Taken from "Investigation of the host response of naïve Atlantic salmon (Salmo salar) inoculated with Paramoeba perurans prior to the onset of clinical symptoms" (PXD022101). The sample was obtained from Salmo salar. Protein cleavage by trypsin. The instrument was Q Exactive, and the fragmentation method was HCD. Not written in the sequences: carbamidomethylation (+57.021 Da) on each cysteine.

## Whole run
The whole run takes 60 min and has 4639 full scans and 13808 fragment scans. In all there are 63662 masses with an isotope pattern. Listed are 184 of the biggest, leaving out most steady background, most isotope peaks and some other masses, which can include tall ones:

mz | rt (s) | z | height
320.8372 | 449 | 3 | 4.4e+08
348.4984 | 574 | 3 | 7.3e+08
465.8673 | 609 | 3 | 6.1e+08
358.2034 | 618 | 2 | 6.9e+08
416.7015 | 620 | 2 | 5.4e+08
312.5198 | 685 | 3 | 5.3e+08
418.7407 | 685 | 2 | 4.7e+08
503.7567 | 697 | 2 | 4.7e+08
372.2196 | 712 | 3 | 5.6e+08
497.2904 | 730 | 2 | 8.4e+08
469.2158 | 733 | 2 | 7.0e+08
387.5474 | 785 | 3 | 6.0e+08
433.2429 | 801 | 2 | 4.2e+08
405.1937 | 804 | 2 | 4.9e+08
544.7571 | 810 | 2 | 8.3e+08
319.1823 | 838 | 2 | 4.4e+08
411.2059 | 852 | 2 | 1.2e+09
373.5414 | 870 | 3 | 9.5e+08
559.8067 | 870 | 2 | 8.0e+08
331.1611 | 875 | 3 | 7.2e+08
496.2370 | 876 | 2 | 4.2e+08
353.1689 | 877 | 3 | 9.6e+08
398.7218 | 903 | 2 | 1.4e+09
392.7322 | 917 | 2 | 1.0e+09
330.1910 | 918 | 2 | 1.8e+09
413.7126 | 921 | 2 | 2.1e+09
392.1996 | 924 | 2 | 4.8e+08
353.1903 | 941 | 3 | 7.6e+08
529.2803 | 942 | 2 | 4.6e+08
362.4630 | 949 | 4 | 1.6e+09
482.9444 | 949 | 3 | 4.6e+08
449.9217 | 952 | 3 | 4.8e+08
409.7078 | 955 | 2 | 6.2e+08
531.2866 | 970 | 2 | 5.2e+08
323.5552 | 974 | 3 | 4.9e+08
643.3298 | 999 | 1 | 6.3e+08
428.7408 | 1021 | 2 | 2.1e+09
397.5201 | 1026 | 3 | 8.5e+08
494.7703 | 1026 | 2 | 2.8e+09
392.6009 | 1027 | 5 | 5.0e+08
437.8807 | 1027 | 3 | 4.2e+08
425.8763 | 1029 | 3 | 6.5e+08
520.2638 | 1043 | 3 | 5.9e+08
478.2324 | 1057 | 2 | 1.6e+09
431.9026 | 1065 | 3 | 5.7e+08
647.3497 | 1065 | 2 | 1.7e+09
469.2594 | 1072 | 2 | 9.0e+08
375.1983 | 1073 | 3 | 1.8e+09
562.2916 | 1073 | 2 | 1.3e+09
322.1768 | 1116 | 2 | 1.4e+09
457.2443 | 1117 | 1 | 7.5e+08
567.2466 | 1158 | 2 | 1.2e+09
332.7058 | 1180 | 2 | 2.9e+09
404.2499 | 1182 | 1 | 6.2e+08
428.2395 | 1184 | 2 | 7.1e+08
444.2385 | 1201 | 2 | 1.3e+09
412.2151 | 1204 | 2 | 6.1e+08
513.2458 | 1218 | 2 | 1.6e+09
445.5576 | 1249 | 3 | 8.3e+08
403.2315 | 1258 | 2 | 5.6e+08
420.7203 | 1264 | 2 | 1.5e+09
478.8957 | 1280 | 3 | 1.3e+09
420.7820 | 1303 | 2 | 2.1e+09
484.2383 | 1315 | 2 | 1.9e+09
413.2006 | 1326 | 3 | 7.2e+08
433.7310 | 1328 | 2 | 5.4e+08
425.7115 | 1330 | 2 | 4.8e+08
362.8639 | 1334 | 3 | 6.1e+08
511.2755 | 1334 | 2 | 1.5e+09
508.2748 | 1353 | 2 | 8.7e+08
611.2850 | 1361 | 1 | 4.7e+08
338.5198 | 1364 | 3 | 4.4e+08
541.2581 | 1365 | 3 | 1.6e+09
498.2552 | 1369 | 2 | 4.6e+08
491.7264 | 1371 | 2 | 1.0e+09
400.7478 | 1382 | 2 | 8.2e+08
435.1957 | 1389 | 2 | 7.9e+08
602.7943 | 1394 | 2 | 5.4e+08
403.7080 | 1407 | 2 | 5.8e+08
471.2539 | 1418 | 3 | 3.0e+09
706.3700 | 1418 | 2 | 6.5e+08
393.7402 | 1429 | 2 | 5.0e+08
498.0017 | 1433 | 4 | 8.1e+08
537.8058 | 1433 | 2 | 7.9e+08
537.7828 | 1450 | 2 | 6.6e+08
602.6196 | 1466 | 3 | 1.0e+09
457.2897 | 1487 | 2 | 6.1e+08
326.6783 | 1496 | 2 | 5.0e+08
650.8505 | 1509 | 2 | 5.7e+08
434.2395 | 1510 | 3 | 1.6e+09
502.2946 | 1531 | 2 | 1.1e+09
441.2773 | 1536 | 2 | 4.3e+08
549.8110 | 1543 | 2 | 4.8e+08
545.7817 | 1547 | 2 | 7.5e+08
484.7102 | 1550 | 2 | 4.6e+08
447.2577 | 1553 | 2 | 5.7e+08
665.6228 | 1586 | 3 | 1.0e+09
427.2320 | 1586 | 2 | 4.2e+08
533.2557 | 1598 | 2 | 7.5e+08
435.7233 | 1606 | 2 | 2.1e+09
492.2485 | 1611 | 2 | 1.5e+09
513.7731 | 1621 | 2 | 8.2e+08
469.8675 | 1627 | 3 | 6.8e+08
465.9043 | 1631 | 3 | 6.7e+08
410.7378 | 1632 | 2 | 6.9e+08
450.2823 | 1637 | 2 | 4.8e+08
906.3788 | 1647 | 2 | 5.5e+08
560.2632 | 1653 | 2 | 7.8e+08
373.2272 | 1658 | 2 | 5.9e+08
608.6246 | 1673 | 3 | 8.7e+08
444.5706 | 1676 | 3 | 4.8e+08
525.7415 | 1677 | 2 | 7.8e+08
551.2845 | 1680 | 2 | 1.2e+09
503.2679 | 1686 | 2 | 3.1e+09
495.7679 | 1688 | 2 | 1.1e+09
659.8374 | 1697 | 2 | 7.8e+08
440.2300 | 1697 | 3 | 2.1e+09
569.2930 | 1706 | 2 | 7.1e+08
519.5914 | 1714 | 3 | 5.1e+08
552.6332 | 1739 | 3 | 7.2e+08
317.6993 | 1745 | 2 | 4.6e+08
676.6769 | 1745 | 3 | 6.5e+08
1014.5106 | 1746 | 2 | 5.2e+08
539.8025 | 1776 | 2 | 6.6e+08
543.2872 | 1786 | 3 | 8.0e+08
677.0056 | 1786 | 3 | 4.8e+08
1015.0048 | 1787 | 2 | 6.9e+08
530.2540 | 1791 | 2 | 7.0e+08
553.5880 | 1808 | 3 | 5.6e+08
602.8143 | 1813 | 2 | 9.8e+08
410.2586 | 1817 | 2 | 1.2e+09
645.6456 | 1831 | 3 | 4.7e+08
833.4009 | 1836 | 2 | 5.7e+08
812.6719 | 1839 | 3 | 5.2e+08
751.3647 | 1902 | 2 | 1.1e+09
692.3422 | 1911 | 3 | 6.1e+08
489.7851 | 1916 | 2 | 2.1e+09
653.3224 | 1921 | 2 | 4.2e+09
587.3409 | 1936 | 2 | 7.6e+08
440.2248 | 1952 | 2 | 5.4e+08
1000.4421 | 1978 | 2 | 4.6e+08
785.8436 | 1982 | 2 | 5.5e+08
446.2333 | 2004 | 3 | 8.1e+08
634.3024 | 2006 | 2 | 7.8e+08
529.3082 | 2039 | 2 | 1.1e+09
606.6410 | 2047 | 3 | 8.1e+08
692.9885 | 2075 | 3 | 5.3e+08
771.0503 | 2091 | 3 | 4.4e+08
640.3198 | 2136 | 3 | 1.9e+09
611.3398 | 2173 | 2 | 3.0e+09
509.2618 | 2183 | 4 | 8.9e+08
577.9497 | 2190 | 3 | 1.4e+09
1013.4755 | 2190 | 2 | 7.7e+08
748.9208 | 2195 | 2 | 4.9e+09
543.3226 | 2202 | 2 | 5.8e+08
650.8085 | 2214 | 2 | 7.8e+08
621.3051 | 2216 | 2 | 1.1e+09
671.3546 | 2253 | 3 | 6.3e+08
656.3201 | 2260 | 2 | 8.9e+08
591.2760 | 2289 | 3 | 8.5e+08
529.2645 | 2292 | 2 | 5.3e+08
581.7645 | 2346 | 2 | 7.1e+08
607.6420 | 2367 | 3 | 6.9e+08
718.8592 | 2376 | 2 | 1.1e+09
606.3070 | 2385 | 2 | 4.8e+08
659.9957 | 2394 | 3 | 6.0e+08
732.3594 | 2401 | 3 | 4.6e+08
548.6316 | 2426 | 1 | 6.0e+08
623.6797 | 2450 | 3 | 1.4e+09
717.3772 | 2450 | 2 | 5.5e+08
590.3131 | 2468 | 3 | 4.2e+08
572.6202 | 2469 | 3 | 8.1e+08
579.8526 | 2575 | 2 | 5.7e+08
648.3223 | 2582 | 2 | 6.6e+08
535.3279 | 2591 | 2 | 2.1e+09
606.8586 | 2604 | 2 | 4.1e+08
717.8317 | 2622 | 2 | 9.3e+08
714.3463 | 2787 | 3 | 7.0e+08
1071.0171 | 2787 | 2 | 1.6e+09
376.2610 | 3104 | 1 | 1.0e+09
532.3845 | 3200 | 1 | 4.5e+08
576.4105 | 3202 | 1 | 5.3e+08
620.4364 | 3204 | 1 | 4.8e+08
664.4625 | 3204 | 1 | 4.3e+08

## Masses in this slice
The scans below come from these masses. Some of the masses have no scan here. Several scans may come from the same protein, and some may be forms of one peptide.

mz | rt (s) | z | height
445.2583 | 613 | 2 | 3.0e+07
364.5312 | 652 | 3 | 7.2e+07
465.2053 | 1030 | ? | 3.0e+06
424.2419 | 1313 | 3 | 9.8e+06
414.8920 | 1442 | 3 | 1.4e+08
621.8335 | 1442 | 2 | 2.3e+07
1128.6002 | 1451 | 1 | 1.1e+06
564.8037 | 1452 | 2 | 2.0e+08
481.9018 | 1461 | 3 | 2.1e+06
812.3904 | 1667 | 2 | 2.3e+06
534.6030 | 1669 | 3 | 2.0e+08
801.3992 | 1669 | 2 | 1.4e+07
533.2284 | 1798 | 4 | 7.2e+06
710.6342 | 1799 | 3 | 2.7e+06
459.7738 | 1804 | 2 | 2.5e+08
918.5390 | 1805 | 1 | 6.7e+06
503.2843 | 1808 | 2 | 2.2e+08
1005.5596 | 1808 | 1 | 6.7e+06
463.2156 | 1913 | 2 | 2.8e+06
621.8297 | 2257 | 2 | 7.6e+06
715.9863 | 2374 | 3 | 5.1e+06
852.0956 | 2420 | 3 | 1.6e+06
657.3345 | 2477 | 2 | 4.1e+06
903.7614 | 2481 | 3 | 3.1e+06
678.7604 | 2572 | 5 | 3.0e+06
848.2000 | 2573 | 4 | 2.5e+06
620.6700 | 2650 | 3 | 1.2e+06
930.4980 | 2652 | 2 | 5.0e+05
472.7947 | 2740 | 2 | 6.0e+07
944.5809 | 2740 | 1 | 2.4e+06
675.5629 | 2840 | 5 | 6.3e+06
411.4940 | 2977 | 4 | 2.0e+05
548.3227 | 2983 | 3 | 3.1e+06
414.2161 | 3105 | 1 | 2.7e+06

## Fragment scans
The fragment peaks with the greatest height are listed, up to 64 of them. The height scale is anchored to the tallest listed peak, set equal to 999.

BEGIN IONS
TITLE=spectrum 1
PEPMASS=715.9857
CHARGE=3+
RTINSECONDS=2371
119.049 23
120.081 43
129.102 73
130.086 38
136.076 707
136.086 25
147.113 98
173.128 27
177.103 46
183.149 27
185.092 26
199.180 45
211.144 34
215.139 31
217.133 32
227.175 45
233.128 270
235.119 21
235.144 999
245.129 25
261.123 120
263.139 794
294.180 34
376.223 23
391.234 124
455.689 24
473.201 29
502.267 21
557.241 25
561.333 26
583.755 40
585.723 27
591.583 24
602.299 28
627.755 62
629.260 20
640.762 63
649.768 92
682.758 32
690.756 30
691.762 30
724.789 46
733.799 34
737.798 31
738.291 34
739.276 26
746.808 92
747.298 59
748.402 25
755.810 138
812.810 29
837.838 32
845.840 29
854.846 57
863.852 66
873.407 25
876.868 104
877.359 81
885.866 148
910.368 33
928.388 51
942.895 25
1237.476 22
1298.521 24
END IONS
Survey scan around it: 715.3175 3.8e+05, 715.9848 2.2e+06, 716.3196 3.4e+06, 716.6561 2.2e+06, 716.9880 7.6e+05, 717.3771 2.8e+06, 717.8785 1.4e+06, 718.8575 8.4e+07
Peak labels:
a(2)+	235.144
b(2)+	263.139
imm Y	136.076
int(PY-CO)	233.128
y(15)++	885.866
y(13)++	755.810
y(3)+	391.234
int(PY)	261.123
y(15)-H2O++	876.868
y(1)+	147.113
y(11)++	649.768
y(13)-H2O++	746.808
y(15)-NH3++	877.359
y(1)-H2O+	129.102
y(11)-H2O++	640.762
y(13)-NH3++	747.298
y(7)+	928.388
imm F	120.081
y(1)-NH3+	130.086
y(2)+	294.180
int(IP)	211.144
y(7)-H2O+	910.368
int(PYPD)	473.201
int(IP-CO)	183.149
b(2)-H2O+	245.129
y(7)-H2O++	455.689
y(11)+	1298.521
b(3)+	376.223
Peptide matches: {"YVIPYPDGPTDQQNEPFK plus a calcium ion in place of two protons (+37.947 Da), site not determined": "tentative"}
Source protein: Alpha-2-macroglobulin isoform X2 (LOC106612536, A0ABM3FAW6), if the peptide is right

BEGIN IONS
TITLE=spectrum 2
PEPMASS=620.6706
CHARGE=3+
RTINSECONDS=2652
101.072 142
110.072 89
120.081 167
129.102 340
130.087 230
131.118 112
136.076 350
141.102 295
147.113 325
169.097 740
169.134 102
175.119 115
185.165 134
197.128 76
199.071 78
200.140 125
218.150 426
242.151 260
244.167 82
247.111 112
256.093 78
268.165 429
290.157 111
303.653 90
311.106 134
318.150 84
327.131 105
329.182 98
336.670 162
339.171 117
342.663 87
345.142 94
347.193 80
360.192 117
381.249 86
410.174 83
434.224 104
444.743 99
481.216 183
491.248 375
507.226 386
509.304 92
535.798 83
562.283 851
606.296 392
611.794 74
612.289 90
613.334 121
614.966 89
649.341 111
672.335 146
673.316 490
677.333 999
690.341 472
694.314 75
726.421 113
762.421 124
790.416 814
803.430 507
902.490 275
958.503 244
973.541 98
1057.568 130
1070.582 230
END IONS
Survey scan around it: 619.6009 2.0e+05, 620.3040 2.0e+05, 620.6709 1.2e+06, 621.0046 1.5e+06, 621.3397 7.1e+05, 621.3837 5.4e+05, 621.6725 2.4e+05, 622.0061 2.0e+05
Peak labels:
b(6)+	677.333
y(6)+	562.283
b(7)+	790.416
int(PA)	169.097
y(8)+	803.430
y(7)-NH3+	673.316
y(7)+	690.341
int(PAV)	268.165
y(2)+	218.150
b(5)+	606.296
b(4)+	507.226
y(5)+	491.248
imm Y	136.076
y(1)-H2O+	129.102
y(1)+	147.113
int(PA-CO)	141.102
y(9)+	902.490
int(IQ)	242.151
b(9)+	958.503
y(11)+	1070.582
y(1)-NH3+	130.087
y(7)-H2O++	336.670
y(7)-H2O+	672.335
imm Q	101.072
int(YM(ox))	311.106
b(10)+	1057.568
y(2)-H2O+	200.140
a(7)+	762.421
b(6)-CH4SO+	613.334
b(3)+	360.192
b(7)-CH4SO+	726.421
int(M(ox)V)	247.111
a(6)+	649.341
y(4)+	434.224
a(2)+	169.134
y(3)-H2O+	329.182
y(10)+	973.541
int(AGSE)	345.142
int(VAIP)	381.249
int(M(ox)VA)	318.150
int(VYM(ox))	410.174
y(11)++	535.798
y(3)+	347.193
b(2)+	197.128
Peptide matches: {"PVYM(ox)VAIPAVIQAGSEAK": "confident"}
Source protein: Alpha-2-macroglobulin isoform X2 (LOC106612536, A0ABM3FAW6)

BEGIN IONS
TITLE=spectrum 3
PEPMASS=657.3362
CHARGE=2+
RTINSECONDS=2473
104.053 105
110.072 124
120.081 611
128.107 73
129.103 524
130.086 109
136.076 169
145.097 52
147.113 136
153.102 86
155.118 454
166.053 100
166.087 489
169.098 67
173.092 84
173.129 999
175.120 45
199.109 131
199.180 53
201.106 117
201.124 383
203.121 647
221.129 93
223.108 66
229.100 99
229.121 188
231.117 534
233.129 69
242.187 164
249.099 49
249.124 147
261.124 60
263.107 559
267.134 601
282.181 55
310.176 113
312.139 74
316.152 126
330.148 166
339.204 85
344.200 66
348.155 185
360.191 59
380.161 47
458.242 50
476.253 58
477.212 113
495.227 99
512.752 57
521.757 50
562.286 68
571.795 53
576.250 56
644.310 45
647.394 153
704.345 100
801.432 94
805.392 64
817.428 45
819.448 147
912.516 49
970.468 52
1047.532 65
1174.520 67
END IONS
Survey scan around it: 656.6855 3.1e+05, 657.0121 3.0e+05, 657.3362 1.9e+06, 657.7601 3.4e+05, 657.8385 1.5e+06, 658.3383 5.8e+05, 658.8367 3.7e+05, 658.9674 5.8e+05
Peak labels:
a(2)+	203.121
imm F	120.081
y(2)+	267.134
b(2)+	231.117
y(1)+	166.087
int(PYS)	348.155
imm Y	136.076
int(PMT)	330.148
y(2)-H2O+	249.124
b(7)+	819.448
y(4)-H2O+	477.212
imm M	104.053
y(4)+	495.227
b(7)-H2O+	801.432
int(PMT-H2O)	312.139
b(3)+	344.200
b(9)+	1047.532
int(KPYS)	476.253
int(PYSPM)	576.250
y(8)+	970.468
y(3)-H2O+	380.161
Peptide matches: {"VMIKPYSPMTF": "confident"}
Source protein: Alpha-2-macroglobulin isoform X2 (LOC106612536, A0ABM3FAW6)

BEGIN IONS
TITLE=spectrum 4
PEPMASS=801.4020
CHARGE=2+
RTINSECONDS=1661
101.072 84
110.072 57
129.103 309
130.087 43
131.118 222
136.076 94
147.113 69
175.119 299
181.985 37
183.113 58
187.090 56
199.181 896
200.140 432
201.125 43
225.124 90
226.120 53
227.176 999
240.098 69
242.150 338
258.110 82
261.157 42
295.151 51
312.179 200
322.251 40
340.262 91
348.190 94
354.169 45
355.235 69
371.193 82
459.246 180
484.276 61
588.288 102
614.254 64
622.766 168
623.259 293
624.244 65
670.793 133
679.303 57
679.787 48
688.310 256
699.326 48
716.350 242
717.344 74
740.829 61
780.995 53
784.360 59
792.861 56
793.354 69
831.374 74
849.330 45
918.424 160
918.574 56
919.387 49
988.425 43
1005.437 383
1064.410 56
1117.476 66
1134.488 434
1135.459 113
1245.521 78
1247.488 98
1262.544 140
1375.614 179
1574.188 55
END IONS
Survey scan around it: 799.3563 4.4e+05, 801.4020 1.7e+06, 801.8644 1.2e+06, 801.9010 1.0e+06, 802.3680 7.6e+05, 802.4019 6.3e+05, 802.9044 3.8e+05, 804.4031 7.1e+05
Peak labels:
b(2)+	227.176
a(2)+	199.181
y(9)+	1134.488
y(8)+	1005.437
int(LQ)	242.150
y(1)+	175.119
y(10)-NH3++	623.259
y(11)++	688.310
y(5)+	716.350
y(2)+	312.179
y(3)+	459.246
y(11)+	1375.614
y(10)-H2O++	622.766
y(10)+	1262.544
y(4)+	588.288
b(3)+	340.262
imm Q	101.072
int(LQE)	371.193
int(QE)	258.110
y(10)-NH3+	1245.521
y(6)+	831.374
int(LLQ)	355.235
int(QE-H2O)	240.098
int(LLQE)	484.276
imm H	110.072
y(11)-H2O++	679.303
y(2)-NH3+	295.151
y(5)-NH3+	699.326
y(8)-NH3+	988.425
b(3)-H2O+	322.251
Peptide matches: {"ILLQESSDQEFHR": "confident"}
Source protein: Alpha-2-macroglobulin isoform X2 (LOC106612536, A0ABM3FAW6)

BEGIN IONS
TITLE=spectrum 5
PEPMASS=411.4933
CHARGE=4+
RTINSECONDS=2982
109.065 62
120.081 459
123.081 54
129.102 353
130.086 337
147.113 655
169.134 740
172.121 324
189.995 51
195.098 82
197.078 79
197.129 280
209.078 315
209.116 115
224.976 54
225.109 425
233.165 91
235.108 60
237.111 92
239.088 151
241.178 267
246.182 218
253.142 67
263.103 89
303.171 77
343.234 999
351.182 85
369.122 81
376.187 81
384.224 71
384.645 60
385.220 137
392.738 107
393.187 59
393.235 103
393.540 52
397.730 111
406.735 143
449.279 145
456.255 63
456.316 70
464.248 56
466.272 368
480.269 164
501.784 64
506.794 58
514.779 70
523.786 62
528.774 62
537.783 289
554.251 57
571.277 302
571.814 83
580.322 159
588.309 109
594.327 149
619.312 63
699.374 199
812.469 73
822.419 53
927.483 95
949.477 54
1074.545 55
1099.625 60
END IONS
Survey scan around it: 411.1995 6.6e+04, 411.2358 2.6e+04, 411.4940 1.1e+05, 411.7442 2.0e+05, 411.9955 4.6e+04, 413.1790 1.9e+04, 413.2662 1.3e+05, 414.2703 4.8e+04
Peak labels:
y(3)+	343.234
int(PV-CO)	169.134
y(1)+	147.113
imm F	120.081
y(1)-H2O+	129.102
y(1)-NH3+	130.086
y(3)++	172.121
b(5)+	571.277
b(9)++	537.783
int(PV)	197.129
y(2)+	246.182
b(6)+	699.374
b(8)++	480.269
b(10)++	594.327
b(7)++	406.735
b(3)+	385.220
b(7)-H2O++	397.730
int(FD)	263.103
int(IFD)	376.187
b(7)+	812.469
y(4)+	456.316
b(4)+	456.255
b(9)-H2O++	528.774
int(FD-CO)	235.108
b(5)-NH3+	554.251
b(9)+	1074.545
Peptide matches: {"RLDADKIFDLLPVK": "confident"}
Source protein: Alpha-2-macroglobulin isoform X2 (LOC106612536, A0ABM3FAW6)

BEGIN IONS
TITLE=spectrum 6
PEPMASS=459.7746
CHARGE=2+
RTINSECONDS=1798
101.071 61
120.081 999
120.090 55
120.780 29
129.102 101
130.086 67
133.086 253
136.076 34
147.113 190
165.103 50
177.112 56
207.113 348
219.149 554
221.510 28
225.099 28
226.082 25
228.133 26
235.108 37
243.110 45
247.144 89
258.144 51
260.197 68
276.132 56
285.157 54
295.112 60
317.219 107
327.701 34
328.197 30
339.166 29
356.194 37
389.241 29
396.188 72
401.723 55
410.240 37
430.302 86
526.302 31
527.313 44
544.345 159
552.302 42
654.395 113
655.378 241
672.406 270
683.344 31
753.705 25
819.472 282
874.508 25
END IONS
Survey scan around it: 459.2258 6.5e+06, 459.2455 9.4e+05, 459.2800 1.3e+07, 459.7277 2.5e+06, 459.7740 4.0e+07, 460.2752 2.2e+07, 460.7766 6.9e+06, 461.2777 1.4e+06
Peak labels:
imm F	120.081
a(2)+	219.149
y(7)+	819.472
y(6)+	672.406
y(6)-NH3+	655.378
y(1)+	147.113
y(5)+	544.345
y(3)+	317.219
y(1)-H2O+	129.102
b(2)+	247.144
y(4)+	430.302
y(2)+	260.197
y(1)-NH3+	130.086
imm Q	101.071
int(FQ)	276.132
y(7)-NH3++	401.723
int(NLG)	285.157
int(QN)	243.110
y(7)++	410.240
int(QNL)	356.194
int(NL)	228.133
Peptide matches: {"VFQNLGLK": "confident"}
Source protein: Alpha-2-macroglobulin isoform X2 (LOC106612536, A0ABM3FAW6)

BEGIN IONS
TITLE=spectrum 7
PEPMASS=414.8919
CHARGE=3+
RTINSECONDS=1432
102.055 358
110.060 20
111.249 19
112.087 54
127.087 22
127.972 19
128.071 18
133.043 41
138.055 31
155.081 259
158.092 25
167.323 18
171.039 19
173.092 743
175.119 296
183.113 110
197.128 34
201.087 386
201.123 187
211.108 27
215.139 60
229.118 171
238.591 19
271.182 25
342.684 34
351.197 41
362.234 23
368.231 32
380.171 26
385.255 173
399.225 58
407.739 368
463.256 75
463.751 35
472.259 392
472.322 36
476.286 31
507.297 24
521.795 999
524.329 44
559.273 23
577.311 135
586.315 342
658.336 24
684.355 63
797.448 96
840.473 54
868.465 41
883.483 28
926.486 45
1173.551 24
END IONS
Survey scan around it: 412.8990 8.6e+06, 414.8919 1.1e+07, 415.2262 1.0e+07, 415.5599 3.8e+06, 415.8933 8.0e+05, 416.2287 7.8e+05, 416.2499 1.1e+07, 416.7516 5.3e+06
Peak labels:
y(8)++	521.795
a(2)+	173.092
y(7)++	472.259
b(2)+	201.087
y(6)++	407.739
imm E	102.055
y(9)++	586.315
y(1)+	175.119
int(EV-CO)	201.123
y(3)+	385.255
int(EV)	229.118
y(9)-H2O++	577.311
y(6)-NH3+	797.448
y(7)-H2O++	463.256
y(5)-NH3+	684.355
y(6)-NH3++	399.225
imm R-NH3	112.087
y(7)-NH3+	926.486
y(4)-NH3+	524.329
imm C(cam)	133.043
y(5)++	351.197
y(7)-NH3++	463.751
y(5)-NH3++	342.684
y(3)-NH3+	368.231
int(EV-H2O)	211.108
y(1)-NH3+	158.092
y(4)++	271.182
Peptide matches: {"AEVELCRPLR": "confident"}
Source protein: Alpha-2-macroglobulin isoform X2 (LOC106612536, A0ABM3FAW6)

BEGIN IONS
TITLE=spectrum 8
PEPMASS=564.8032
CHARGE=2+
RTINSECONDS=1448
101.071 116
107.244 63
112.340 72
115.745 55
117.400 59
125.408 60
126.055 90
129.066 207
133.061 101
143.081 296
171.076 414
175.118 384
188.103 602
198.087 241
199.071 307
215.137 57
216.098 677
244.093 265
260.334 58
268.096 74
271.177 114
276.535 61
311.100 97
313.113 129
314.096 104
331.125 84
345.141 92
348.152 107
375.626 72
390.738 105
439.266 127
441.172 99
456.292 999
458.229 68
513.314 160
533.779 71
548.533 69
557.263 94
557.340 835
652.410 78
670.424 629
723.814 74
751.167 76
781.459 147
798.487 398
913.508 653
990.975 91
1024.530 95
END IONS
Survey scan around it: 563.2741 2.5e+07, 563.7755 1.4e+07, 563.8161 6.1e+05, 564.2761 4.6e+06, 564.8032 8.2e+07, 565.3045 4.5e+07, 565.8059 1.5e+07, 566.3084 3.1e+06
Peak labels:
y(4)+	456.292
y(5)+	557.340
b(2)+	216.098
y(8)+	913.508
y(6)+	670.424
a(2)+	188.103
y(7)+	798.487
y(1)+	175.118
b(2)-NH3+	199.071
int(DQ)	244.093
b(2)-H2O+	198.087
y(7)-NH3+	781.459
b(3)-H2O+	313.113
y(4)-NH3+	439.266
imm Q	101.071
y(2)-NH3+	271.177
y(7)-H2O++	390.738
b(3)-NH3+	314.096
b(4)-H2O+	441.172
int(TDQ)	345.141
b(3)+	331.125
y(6)-H2O+	652.410
int(LT)	215.137
Peptide matches: {"NTDQLTPAIR": "confident"}
Source protein: Alpha-2-macroglobulin isoform X2 (LOC106612536, A0ABM3FAW6)

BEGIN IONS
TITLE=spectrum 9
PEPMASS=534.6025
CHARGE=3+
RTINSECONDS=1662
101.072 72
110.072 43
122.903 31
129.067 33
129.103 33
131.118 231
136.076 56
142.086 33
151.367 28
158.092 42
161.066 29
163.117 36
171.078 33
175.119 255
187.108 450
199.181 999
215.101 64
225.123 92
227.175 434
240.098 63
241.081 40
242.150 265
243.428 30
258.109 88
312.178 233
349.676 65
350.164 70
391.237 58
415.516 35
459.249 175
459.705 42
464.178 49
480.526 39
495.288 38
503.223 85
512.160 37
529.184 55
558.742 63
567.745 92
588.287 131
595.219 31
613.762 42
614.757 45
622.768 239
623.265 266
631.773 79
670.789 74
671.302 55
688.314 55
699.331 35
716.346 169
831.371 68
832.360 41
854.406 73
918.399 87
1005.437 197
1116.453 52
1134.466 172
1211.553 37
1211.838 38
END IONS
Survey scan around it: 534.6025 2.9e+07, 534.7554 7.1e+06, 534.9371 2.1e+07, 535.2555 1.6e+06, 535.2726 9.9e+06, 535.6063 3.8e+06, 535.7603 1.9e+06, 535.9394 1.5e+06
Same neutral mass as scan 4, in a different charge state and at about the same time. Recurring here: that scan's y(2)+, y(3)+, y(4)+, y(5)+, y(6)+, y(8)+, y(9)+ and y(11)++.
Peak labels:
a(2)+	199.181
b(2)+	227.175
y(10)-NH3++	623.265
int(LQ)	242.150
y(1)+	175.119
y(10)-H2O++	622.768
y(2)+	312.178
y(8)+	1005.437
y(3)+	459.249
y(9)+	1134.466
y(5)+	716.346
y(4)+	588.287
y(9)++	567.745
int(QE)	258.109
y(7)+	918.399
y(8)++	503.223
y(10)++	631.773
imm Q	101.072
y(5)-NH3++	350.164
y(6)+	831.371
y(5)-H2O++	349.676
y(9)-H2O++	558.742
int(QE-H2O)	240.098
y(11)++	688.314
y(9)-H2O+	1116.453
imm H	110.072
y(7)++	459.705
y(1)-NH3+	158.092
y(5)-NH3+	699.331
Peptide matches: {"ILLQESSDQEFHR": "confident"}
Source protein: Alpha-2-macroglobulin isoform X2 (LOC106612536, A0ABM3FAW6)

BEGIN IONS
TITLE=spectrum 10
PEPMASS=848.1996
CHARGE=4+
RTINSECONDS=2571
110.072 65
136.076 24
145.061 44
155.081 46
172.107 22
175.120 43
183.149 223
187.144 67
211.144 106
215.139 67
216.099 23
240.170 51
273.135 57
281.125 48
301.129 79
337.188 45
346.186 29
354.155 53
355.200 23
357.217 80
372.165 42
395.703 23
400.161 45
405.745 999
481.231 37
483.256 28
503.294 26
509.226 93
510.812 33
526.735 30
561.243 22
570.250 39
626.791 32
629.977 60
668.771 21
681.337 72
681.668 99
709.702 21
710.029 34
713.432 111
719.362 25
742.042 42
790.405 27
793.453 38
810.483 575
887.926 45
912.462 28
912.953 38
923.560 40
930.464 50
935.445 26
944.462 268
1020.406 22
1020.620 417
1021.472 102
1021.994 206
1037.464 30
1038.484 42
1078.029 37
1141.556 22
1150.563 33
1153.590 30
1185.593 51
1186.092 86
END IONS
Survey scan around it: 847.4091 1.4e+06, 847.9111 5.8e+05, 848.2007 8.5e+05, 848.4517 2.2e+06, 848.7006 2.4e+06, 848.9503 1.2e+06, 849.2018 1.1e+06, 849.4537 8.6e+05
Peak labels:
y(7)++	405.745
y(7)+	810.483
y(9)+	1020.620
b(18)++	944.462
int(PI-CO)	183.149
y(6)+	713.432
int(PI)	211.144
b(20)+++ isotope	681.668
b(4)+	509.226
b(24)++ isotope	1186.092
y(6)++	357.217
b(2)+	301.129
b(20)+++	681.337
int(LT)	215.139
int(LT-CO)	187.144
imm H	110.072
b(18)+++	629.977
a(2)+	273.135
b(3)-H2O+	354.155
b(24)++	1185.593
int(PG)	155.081
b(17)++	887.926
int(SG)	145.061
y(1)+	175.120
b(3)+	372.165
y(8)+	923.560
b(10)++	570.250
y(7)-NH3+	793.453
b(21)++	1078.029
a(4)+	481.231
y(9)++	510.812
b(11)++	626.791
b(9)++	526.735
int(PGISGA)	483.256
b(7)+	790.405
y(4)+	503.294
b(6)+	719.362
imm Y	136.076
int(PGIS)	355.200
int(SGA)	216.099
b(7)++	395.703
b(10)-H2O++	561.243
Peptide matches: {"HYAHPIAM(ox)DSLLTGHGGLPGISGAPLPPIQTVR": "confident"}
Source protein: Alpha-2-macroglobulin isoform X2 (LOC106612536, A0ABM3FAW6)

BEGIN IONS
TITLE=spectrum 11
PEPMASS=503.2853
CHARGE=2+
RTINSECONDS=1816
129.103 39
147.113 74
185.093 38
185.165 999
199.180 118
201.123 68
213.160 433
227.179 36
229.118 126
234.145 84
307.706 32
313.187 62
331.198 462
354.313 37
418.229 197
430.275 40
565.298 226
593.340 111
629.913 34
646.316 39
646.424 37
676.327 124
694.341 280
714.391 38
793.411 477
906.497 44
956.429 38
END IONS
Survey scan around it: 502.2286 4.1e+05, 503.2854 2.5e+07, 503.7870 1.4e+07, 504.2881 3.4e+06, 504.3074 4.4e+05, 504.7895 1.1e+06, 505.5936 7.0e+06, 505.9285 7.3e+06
Peak labels:
a(2)+	185.165
y(7)+	793.411
y(3)+	331.198
b(2)+	213.160
y(6)+	694.341
y(5)+	565.298
y(4)+	418.229
int(VE)	229.118
y(6)-H2O+	676.327
y(2)+	234.145
y(1)+	147.113
int(VE-CO)	201.123
y(3)-H2O+	313.187
y(8)+	906.497
y(1)-H2O+	129.103
int(SP)	185.093
Peptide matches: {"VLVEFSPSK": "confident"}
Source protein: Alpha-2-macroglobulin isoform X2 (LOC106612536, A0ABM3FAW6)

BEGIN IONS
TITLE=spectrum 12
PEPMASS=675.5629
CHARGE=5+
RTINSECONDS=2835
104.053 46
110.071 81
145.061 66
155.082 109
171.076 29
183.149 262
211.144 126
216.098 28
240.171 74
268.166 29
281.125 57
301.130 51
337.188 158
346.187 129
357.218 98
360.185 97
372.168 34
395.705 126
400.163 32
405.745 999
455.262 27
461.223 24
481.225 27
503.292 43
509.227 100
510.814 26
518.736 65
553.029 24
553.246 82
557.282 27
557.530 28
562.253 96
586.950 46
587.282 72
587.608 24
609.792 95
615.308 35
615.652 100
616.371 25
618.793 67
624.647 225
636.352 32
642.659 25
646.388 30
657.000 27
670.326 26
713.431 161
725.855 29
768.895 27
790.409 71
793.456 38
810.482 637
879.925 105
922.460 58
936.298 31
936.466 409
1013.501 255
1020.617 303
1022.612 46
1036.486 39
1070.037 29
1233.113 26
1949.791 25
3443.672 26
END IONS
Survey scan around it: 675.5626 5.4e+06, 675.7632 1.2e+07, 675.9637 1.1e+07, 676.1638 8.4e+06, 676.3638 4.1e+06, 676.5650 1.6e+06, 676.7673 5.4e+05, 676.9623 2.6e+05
Relative to scan 10, this peptide measures about 15.99 Da lighter. Shared peaks include scan 10's b(7)++, y(4)+, y(6)+, y(6)++, y(7)+, y(7)++, y(9)+ and y(9)++. Moved by the same mass, divided by the ion's charge: that scan's b(9)++ to 518.736, b(10)++ to 562.253, b(11)++ to 618.793, b(17)++ to 879.925, b(18)++ to 936.466.
Peak labels:
y(7)++	405.745
y(7)+	810.482
b(18)++	936.466
y(9)+	1020.617
int(PI-CO)	183.149
b(20)++	1013.501
b(18)+++	624.647
y(6)+	713.431
b(7)++	395.705
int(PI)	211.144
int(PG)	155.082
b(17)++	879.925
b(4)+	509.227
y(6)++	357.218
b(6)++	360.185
b(10)++	562.253
b(11)-H2O++	609.792
b(10)-H2O++	553.246
imm H	110.071
b(17)+++ isotope	587.282
b(7)+	790.409
b(11)++	618.793
int(SG)	145.061
b(9)++	518.736
b(2)+	301.130
b(17)+++	586.950
imm M	104.053
y(4)+	503.292
y(7)-NH3+	793.456
b(3)+	372.168
int(PLPPIQ)	646.388
b(13)++	725.855
int(GLP)	268.166
b(21)++	1070.037
int(SGA)	216.098
b(19)+++	657.000
y(9)++	510.814
y(5)+	616.371
b(8)++	461.223
Peptide matches: {"HYAHPIAMDSLLTGHGGLPGISGAPLPPIQTVR": "confident"}
Source protein: Alpha-2-macroglobulin isoform X2 (LOC106612536, A0ABM3FAW6)

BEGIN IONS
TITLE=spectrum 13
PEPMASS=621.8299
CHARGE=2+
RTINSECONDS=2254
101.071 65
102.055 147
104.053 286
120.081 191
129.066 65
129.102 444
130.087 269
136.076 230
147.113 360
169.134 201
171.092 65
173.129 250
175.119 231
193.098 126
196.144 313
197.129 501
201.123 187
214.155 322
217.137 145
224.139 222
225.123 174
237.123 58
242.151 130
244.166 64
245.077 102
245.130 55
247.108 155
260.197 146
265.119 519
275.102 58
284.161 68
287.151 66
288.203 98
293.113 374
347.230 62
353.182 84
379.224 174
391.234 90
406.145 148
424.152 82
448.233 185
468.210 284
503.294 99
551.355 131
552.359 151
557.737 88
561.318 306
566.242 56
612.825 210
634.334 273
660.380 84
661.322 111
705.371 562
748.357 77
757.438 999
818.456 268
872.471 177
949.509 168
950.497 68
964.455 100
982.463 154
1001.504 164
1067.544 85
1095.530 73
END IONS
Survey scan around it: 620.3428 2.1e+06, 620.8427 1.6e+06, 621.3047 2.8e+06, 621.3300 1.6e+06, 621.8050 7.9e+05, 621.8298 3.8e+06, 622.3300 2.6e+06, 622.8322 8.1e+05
Peak labels:
y(6)+	757.438
a(2)+	214.155
y(4)+	561.318
b(4)-H2O+	468.210
y(1)+	175.119
b(2)-H2O+	224.139
precursor-H2O++	612.825
y(3)+	448.233
y(7)+	872.471
b(2)-NH3+	225.123
y(6)++	379.224
y(8)+	1001.504
imm E	102.055
b(2)+	242.151
y(2)+	288.203
y(5)+	660.380
b(3)-H2O+	353.182
a(1)+	101.071
b(5)-NH3+	566.242
Peptide matches: {"QLEDPVLCLR": "confident"}
Source protein: Alpha-2-macroglobulin isoform X2 (LOC106612536, A0ABM3FAW6)

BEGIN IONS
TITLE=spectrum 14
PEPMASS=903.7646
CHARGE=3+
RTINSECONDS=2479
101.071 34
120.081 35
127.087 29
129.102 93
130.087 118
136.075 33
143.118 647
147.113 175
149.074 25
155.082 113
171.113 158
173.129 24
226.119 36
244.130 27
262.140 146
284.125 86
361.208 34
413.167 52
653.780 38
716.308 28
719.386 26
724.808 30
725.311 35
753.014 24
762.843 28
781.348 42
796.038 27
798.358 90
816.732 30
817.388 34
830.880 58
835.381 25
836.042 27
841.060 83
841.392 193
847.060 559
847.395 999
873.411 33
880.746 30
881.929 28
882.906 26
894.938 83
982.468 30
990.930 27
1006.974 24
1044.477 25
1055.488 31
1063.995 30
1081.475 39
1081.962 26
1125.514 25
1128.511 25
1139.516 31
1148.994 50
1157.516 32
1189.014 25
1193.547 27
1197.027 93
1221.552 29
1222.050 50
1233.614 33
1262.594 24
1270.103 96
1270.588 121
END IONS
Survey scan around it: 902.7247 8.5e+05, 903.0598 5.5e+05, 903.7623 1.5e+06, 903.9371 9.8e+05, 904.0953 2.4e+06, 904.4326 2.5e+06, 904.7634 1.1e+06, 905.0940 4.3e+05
Peak labels: -
Peptide matches: no confident match

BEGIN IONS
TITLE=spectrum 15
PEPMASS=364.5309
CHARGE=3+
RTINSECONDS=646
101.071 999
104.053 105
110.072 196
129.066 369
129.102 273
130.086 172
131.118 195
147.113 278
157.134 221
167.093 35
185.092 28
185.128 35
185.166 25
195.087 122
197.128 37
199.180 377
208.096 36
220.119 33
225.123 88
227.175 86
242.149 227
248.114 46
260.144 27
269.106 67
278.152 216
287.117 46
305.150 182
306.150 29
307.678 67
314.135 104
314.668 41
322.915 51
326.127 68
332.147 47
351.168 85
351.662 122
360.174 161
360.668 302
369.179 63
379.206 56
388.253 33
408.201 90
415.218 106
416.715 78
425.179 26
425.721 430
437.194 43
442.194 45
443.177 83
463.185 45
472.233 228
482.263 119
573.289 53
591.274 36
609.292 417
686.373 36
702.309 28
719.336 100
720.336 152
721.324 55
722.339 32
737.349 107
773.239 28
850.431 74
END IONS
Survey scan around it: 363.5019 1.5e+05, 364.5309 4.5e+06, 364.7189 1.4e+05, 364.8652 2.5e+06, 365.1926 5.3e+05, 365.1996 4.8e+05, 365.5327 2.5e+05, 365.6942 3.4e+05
Peak labels:
a(2)+	101.071
y(7)++	425.721
y(5)+	609.292
int(IL-CO)	199.180
b(2)+	129.066
y(6)-NH3++	360.668
y(1)+	147.113
y(1)-H2O+	129.102
y(4)+	472.233
b(3)+	242.149
int(AI-CO)	157.134
y(2)+	278.152
imm H	110.072
y(5)++	305.150
y(1)-NH3+	130.086
int(HG)	195.087
y(8)++	482.263
y(6)+	737.349
imm M	104.053
int(IL)	227.175
y(7)+	850.431
int(GHM)	326.127
int(HM)	269.106
y(6)++	369.179
int(LQH)	379.206
int(HGH)	332.147
int(HGHM)	463.185
int(AI)	185.128
int(HG-CO)	167.093
y(2)-H2O+	260.144
Peptide matches: {"GAILQHGHMK": "confident"}
Source protein: Alpha-2-macroglobulin isoform X2 (LOC106612536, A0ABM3FAW6)

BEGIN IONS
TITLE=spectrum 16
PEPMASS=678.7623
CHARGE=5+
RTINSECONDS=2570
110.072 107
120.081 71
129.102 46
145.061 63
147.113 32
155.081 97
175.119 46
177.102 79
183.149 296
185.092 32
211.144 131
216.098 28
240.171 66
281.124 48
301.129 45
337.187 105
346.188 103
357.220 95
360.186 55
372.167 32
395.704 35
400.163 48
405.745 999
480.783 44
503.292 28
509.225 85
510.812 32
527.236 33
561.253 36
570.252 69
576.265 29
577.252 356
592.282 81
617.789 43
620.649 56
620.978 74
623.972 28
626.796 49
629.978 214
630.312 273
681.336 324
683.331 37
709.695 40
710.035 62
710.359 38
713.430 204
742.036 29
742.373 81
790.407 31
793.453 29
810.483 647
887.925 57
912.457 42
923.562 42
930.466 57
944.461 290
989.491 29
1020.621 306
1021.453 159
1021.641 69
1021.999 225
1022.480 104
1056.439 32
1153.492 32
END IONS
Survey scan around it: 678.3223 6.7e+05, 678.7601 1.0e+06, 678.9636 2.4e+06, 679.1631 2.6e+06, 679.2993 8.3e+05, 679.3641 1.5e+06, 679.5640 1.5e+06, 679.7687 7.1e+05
The same neutral mass as scan 10, in a different charge state and at about the same time. Shared peaks include scan 10's y(4)+, y(6)+, y(6)++, y(7)+, y(7)++, y(8)+, y(9)+ and y(9)++.
Peak labels:
y(7)++	405.745
y(7)+	810.483
b(20)+++	681.336
y(9)+	1020.621
int(PI-CO)	183.149
b(18)++	944.461
b(18)+++ isotope	630.312
b(18)+++	629.978
y(6)+	713.430
int(PI)	211.144
imm H	110.072
int(PG)	155.081
y(6)++	357.220
b(4)+	509.225
b(17)+++	592.282
b(10)++	570.252
int(SG)	145.061
b(17)++	887.925
b(6)++	360.186
b(11)++	626.796
y(1)+	175.119
b(2)+	301.129
b(11)-H2O++	617.789
y(8)+	923.562
b(12)++	683.331
b(7)++	395.704
b(3)+	372.167
y(9)++	510.812
b(7)+	790.407
y(7)-NH3+	793.453
y(4)+	503.292
int(SGA)	216.098
Peptide matches: {"HYAHPIAM(ox)DSLLTGHGGLPGISGAPLPPIQTVR": "confident"}
Source protein: Alpha-2-macroglobulin isoform X2 (LOC106612536, A0ABM3FAW6)

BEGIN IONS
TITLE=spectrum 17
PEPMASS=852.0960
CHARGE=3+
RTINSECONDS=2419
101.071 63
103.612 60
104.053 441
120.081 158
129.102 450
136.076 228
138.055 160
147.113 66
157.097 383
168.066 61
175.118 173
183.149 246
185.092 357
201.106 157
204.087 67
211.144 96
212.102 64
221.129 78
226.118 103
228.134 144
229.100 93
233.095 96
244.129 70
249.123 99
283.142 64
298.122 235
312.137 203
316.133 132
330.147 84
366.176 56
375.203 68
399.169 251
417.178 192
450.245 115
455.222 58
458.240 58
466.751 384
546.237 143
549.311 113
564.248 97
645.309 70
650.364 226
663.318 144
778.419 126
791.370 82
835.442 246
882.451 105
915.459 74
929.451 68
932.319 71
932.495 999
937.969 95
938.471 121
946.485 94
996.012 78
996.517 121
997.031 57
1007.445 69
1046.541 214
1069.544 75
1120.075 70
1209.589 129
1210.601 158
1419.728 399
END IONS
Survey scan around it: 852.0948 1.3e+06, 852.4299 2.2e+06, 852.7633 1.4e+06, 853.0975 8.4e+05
Peak labels:
y(8)+	932.495
imm M	104.053
y(12)+	1419.728
y(8)++	466.751
a(2)+	157.097
b(2)+	185.092
b(4)-H2O+	399.169
int(PI-CO)	183.149
y(7)+	835.442
b(3)-H2O+	298.122
imm Y	136.076
y(5)+	650.364
y(9)+	1046.541
int(PMT-H2O)	312.137
b(4)+	417.178
y(1)+	175.118
y(10)+ isotope	1210.601
imm F	120.081
int(PM-CO)	201.106
b(6)+	663.318
int(VQ)	228.134
b(5)-H2O+	546.237
b(3)+	316.133
y(10)+	1209.589
y(6)+	778.419
y(16)-NH3++ isotope	938.471
y(17)++ isotope	996.517
y(3)+	450.245
y(4)+	549.311
y(15)++	882.451
int(TF)	249.123
b(5)+	564.248
int(PI)	211.144
int(MT)	233.095
y(16)-NH3++	937.969
y(16)++	946.485
int(PM)	229.100
int(PMT)	330.147
b(7)+	791.370
int(TF-CO)	221.129
y(17)++	996.012
y(18)++	1069.544
y(8)-NH3+	915.459
int(DK)	244.129
b(6)-H2O+	645.309
y(19)++	1120.075
b(9)+	1007.445
int(FVQ)	375.203
int(PGQ)	283.142
int(NP)	212.102
imm Q	101.071
y(8)-NH3++	458.240
Peptide matches: {"SPMTFVQTDKPIYNPGQTVQFR": "confident"}
Source protein: Alpha-2-macroglobulin isoform X2 (LOC106612536, A0ABM3FAW6)

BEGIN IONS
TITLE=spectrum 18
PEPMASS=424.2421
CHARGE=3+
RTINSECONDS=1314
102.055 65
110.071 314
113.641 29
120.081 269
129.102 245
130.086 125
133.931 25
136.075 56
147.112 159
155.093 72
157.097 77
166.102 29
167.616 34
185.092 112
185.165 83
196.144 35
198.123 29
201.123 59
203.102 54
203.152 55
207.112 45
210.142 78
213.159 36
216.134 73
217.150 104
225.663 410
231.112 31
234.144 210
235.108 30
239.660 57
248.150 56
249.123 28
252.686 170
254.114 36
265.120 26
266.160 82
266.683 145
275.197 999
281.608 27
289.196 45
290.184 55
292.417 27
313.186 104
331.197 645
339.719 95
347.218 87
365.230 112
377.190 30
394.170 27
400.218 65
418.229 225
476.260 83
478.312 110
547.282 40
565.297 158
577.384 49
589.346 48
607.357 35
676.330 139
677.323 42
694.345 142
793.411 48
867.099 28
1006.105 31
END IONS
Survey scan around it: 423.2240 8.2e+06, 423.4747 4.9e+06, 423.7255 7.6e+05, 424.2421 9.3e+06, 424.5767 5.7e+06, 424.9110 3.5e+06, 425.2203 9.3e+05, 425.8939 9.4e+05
Compared with scan 11, this peptide measures about 265.15 Da heavier. Shared peaks include that scan's y(1)+, y(2)+, y(3)+, y(4)+, y(5)+, y(6)+ and y(7)+. Shifted by that mass: that scan's b(2)+ to 478.312 (b(4)+ here).
Peak labels:
y(3)+	331.197
imm H	110.071
imm F	120.081
y(1)-H2O+	129.102
y(4)+	418.229
y(2)+	234.144
y(1)+	147.112
y(5)+	565.297
y(6)+	694.345
y(6)-H2O+	676.330
y(1)-NH3+	130.086
b(3)+	365.230
int(SP)	185.092
b(4)+	478.312
y(3)-H2O+	313.186
b(3)-H2O+	347.218
int(VL-CO)	185.165
b(2)+	266.160
y(3)-H2O++	157.097
y(2)-H2O+	216.134
y(4)-H2O+	400.218
imm E	102.055
b(4)++	239.660
b(2)-H2O+	248.150
b(5)+	577.384
y(7)+	793.411
int(FS-CO)	207.112
b(5)++	289.196
y(6)-NH3+	677.323
y(5)-H2O+	547.282
int(VL)	213.159
int(FS)	235.108
y(3)++	166.102
Peptide matches: {"HKVLVEFSPSK": "confident"}
Source protein: Alpha-2-macroglobulin isoform X2 (LOC106612536, A0ABM3FAW6)

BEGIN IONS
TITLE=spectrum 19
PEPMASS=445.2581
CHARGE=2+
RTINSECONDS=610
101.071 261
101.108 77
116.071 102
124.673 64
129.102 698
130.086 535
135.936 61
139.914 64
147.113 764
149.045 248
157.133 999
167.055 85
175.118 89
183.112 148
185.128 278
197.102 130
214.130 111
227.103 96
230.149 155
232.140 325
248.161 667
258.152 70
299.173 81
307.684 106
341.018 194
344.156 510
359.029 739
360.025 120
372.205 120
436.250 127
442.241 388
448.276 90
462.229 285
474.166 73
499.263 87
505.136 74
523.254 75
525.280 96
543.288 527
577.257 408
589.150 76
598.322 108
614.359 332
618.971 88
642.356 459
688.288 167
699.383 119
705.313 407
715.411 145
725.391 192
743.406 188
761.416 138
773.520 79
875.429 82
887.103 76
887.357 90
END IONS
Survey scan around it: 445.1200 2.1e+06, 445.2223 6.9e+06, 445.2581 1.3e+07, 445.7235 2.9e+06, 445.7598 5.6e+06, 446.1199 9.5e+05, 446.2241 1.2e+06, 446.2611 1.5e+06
Peak labels:
y(1)+	147.113
y(1)-H2O+	129.102
y(2)+	248.161
y(1)-NH3+	130.086
b(5)+	543.288
b(6)+	642.356
b(4)+	442.241
a(6)+	614.359
b(7)-H2O+	725.391
b(7)+	743.406
y(2)-H2O+	230.149
a(7)+	715.411
b(2)-NH3+	197.102
precursor-H2O++	436.250
b(7)++	372.205
b(2)+	214.130
b(5)-H2O+	525.280
y(4)+	448.276
imm K	101.108
Peptide matches: {"GRIDTVTK": "fairly confident"}
Source protein: Alpha-2-macroglobulin isoform X2 (LOC106612536, A0ABM3FAW6)

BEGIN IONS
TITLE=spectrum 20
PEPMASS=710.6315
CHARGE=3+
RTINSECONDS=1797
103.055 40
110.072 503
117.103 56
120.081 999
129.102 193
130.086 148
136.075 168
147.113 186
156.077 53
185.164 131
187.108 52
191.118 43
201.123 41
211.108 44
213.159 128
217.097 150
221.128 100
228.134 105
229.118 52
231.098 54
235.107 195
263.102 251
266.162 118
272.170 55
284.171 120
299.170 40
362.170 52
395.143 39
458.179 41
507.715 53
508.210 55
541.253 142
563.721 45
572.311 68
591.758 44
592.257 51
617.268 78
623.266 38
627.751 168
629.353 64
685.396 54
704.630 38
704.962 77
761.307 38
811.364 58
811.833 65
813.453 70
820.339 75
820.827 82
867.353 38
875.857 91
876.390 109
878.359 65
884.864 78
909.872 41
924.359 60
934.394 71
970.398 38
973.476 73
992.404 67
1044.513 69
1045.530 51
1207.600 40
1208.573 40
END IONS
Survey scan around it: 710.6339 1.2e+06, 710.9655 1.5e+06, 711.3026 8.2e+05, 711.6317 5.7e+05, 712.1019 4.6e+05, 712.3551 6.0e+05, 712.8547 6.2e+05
Peak labels:
imm F	120.081
imm H	110.072
b(2)+	263.102
a(2)+	235.107
y(1)-H2O+	129.102
y(1)+	147.113
imm Y	136.075
y(1)-NH3+	130.086
y(4)+	541.253
y(2)+	284.171
y(2)-H2O+	266.162
y(7)+	876.390
y(15)-H2O++	875.857
y(15)++	884.864
precursor-NH3+++	704.962
y(14)++	820.339
y(16)++	934.394
b(17)++	992.404
y(14)-NH3++	811.833
int(ET)	231.098
b(3)+	362.170
int(VE)	229.118
b(5)+	592.257
y(9)++	563.721
int(VE-H2O)	211.108
int(VE-CO)	201.123
y(16)+++	623.266
precursor-H2O+++	704.630
y(13)-NH3++	761.307
Peptide matches: {"FDVETQQGVPDYTAPCHK plus a calcium ion in place of two protons (+37.947 Da), site not determined": "fairly confident"}
Source protein: Alpha-2-macroglobulin isoform X2 (LOC106612536, A0ABM3FAW6)

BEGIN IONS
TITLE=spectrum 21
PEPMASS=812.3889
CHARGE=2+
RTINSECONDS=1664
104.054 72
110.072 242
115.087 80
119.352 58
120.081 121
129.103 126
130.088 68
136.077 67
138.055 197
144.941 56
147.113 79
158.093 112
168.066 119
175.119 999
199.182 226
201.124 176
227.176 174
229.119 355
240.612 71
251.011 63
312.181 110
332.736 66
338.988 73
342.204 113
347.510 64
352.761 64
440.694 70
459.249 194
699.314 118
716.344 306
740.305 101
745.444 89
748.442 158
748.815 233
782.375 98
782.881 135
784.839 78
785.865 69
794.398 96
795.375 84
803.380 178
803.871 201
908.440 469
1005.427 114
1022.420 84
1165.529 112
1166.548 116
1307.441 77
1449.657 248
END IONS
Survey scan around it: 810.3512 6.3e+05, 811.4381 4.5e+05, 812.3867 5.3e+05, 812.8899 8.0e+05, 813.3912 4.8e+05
Against scan 4, this peptide measures about 21.97 Da heavier. Recurring here: scan 4's b(2)+, y(1)+, y(2)+, y(3)+, y(5)+ and y(8)+.
Peak labels:
y(1)+	175.119
b(8)+	908.440
y(5)+	716.344
b(12)+	1449.657
imm H	110.072
a(2)+	199.182
precursor-NH3++	803.871
y(3)+	459.249
precursor-H2O++	803.380
b(2)+	227.176
imm F	120.081
y(11)++	699.314
y(8)+	1005.427
b(10)+	1165.529
y(1)-NH3+	158.093
y(2)+	312.181
Peptide matches: {"ILLQESSDQEFHR with a sodium ion in place of a proton (+21.982 Da) (unlocalised)": "fairly confident"}
Source protein: Alpha-2-macroglobulin isoform X2 (LOC106612536, A0ABM3FAW6)

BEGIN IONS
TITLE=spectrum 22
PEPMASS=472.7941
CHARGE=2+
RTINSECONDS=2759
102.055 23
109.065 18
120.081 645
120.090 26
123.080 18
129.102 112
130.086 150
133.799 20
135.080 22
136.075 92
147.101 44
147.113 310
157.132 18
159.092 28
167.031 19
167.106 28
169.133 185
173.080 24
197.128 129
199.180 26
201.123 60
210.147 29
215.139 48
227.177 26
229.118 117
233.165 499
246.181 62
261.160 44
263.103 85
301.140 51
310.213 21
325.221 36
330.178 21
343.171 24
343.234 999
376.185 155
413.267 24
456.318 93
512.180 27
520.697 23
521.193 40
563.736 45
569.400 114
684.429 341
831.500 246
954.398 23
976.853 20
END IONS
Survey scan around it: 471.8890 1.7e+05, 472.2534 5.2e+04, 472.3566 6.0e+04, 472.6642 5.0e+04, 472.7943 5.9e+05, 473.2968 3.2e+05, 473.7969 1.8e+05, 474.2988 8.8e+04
Relative to scan 5, this peptide measures about 698.37 Da lighter. Shared peaks include scan 5's y(1)+, y(2)+, y(3)+ and y(4)+.
Peak labels:
y(3)+	343.234
imm F	120.081
a(2)+	233.165
y(6)+	684.429
y(1)+	147.113
y(7)+	831.500
int(PV-CO)	169.133
b(3)+	376.185
y(1)-NH3+	130.086
int(PV)	197.128
int(DL)	229.118
y(5)+	569.400
y(1)-H2O+	129.102
y(4)+	456.318
int(FD)	263.103
y(2)+	246.181
int(DL-CO)	201.123
b(2)+	261.160
y(3)-H2O+	325.221
int(LL-CO)	199.180
int(LL)	227.177
int(LPV)	310.213
Peptide matches: {"IFDLLPVK": "confident"}
Source protein: Alpha-2-macroglobulin isoform X2 (LOC106612536, A0ABM3FAW6)

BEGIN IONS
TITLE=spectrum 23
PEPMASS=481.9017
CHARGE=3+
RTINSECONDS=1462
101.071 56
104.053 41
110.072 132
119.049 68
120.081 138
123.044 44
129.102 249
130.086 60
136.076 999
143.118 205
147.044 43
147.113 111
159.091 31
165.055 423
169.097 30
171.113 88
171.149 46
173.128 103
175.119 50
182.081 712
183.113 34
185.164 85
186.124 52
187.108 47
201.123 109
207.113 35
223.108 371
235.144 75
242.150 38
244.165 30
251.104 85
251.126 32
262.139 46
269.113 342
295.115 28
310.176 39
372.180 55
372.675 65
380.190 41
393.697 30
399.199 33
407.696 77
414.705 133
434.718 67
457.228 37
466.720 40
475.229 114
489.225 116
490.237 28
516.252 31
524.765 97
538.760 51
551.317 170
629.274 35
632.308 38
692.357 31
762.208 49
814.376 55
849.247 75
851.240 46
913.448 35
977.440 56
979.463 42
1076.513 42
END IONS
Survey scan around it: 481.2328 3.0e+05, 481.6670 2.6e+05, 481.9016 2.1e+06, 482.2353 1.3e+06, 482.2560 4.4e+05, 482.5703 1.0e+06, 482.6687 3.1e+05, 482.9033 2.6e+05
Peak labels:
imm Y	136.076
y(1)+	182.081
y(2)+	269.113
imm H	110.072
b(8)++	489.225
y(8)-NH3++	475.229
y(2)-H2O+	251.104
b(7)++	407.696
b(8)+	977.440
imm Q	101.071
b(7)+	814.376
b(6)++	372.180
b(2)+	186.124
b(9)++	538.760
int(VS)	187.108
b(9)+	1076.513
b(2)-NH3+	169.097
Peptide matches: {"GKEYHQAYVVSY": "confident"}
Source protein: a variant or close relative of Alpha-2-macroglobulin isoform X2 (LOC106612536, A0ABM3FAW6)

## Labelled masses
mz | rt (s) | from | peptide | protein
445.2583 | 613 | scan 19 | GRIDTVTK | Alpha-2-macroglobulin isoform X2 (A0ABM3FAW6)
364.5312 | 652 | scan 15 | GAILQHGHMK | Alpha-2-macroglobulin isoform X2 (A0ABM3FAW6)
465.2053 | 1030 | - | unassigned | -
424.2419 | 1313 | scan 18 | HKVLVEFSPSK | Alpha-2-macroglobulin isoform X2 (A0ABM3FAW6)
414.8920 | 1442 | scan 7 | AEVELCRPLR | Alpha-2-macroglobulin isoform X2 (A0ABM3FAW6)
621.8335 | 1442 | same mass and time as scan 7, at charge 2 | AEVELCRPLR | Alpha-2-macroglobulin isoform X2 (A0ABM3FAW6)
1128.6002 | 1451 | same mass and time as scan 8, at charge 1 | NTDQLTPAIR | Alpha-2-macroglobulin isoform X2 (A0ABM3FAW6)
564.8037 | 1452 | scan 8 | NTDQLTPAIR | Alpha-2-macroglobulin isoform X2 (A0ABM3FAW6)
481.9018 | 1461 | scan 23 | GKEYHQAYVVSY | a variant or close relative of Alpha-2-macroglobulin isoform X2 (A0ABM3FAW6)
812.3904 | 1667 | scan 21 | ILLQESSDQEFHR with a sodium ion in place of a proton (+21.982 Da); the site is not settled | Alpha-2-macroglobulin isoform X2 (A0ABM3FAW6)
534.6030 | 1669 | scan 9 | ILLQESSDQEFHR | Alpha-2-macroglobulin isoform X2 (A0ABM3FAW6)
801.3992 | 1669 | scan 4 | ILLQESSDQEFHR | Alpha-2-macroglobulin isoform X2 (A0ABM3FAW6)
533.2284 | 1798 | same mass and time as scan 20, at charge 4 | FDVETQQGVPDYTAPCHK, carrying a calcium ion in place of two protons (+37.947 Da) at an undetermined site | Alpha-2-macroglobulin isoform X2 (A0ABM3FAW6)
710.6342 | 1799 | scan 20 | FDVETQQGVPDYTAPCHK with a calcium ion in place of two protons (+37.947 Da); the site is not settled | Alpha-2-macroglobulin isoform X2 (A0ABM3FAW6)
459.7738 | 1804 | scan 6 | VFQNLGLK | Alpha-2-macroglobulin isoform X2 (A0ABM3FAW6)
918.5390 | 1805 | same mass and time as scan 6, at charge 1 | VFQNLGLK | Alpha-2-macroglobulin isoform X2 (A0ABM3FAW6)
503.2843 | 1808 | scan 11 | VLVEFSPSK | Alpha-2-macroglobulin isoform X2 (A0ABM3FAW6)
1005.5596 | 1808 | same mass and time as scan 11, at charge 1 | VLVEFSPSK | Alpha-2-macroglobulin isoform X2 (A0ABM3FAW6)
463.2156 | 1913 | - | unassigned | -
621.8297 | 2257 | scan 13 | QLEDPVLCLR | Alpha-2-macroglobulin isoform X2 (A0ABM3FAW6)
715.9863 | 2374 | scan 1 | YVIPYPDGPTDQQNEPFK with a calcium ion in place of two protons (+37.947 Da); the site is not settled (only a guess) | Alpha-2-macroglobulin isoform X2 (A0ABM3FAW6), if the peptide is right
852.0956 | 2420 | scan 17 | SPMTFVQTDKPIYNPGQTVQFR | Alpha-2-macroglobulin isoform X2 (A0ABM3FAW6)
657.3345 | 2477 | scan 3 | VMIKPYSPMTF | Alpha-2-macroglobulin isoform X2 (A0ABM3FAW6)
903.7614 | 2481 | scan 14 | unassigned | -
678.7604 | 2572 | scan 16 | HYAHPIAM(ox)DSLLTGHGGLPGISGAPLPPIQTVR | Alpha-2-macroglobulin isoform X2 (A0ABM3FAW6)
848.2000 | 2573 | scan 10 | HYAHPIAM(ox)DSLLTGHGGLPGISGAPLPPIQTVR | Alpha-2-macroglobulin isoform X2 (A0ABM3FAW6)
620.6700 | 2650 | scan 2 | PVYM(ox)VAIPAVIQAGSEAK | Alpha-2-macroglobulin isoform X2 (A0ABM3FAW6)
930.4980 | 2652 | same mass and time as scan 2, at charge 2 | PVYM(ox)VAIPAVIQAGSEAK | Alpha-2-macroglobulin isoform X2 (A0ABM3FAW6)
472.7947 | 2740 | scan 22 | IFDLLPVK | Alpha-2-macroglobulin isoform X2 (A0ABM3FAW6)
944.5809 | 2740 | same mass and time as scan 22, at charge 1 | IFDLLPVK | Alpha-2-macroglobulin isoform X2 (A0ABM3FAW6)
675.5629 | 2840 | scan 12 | HYAHPIAMDSLLTGHGGLPGISGAPLPPIQTVR | Alpha-2-macroglobulin isoform X2 (A0ABM3FAW6)
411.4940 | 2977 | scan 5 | RLDADKIFDLLPVK | Alpha-2-macroglobulin isoform X2 (A0ABM3FAW6)
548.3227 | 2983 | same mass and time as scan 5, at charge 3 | RLDADKIFDLLPVK | Alpha-2-macroglobulin isoform X2 (A0ABM3FAW6)
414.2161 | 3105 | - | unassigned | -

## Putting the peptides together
- Scans 2, 3, 4, 5, 6, 7, 8, 9, 10, 11, 12, 13, 15, 16, 17, 18, 19, 20, 21, 22 and 23: 17 peptides of Alpha-2-macroglobulin isoform X2 (LOC106612536, A0ABM3FAW6) or of its close relatives. Scan 1 may belong here too.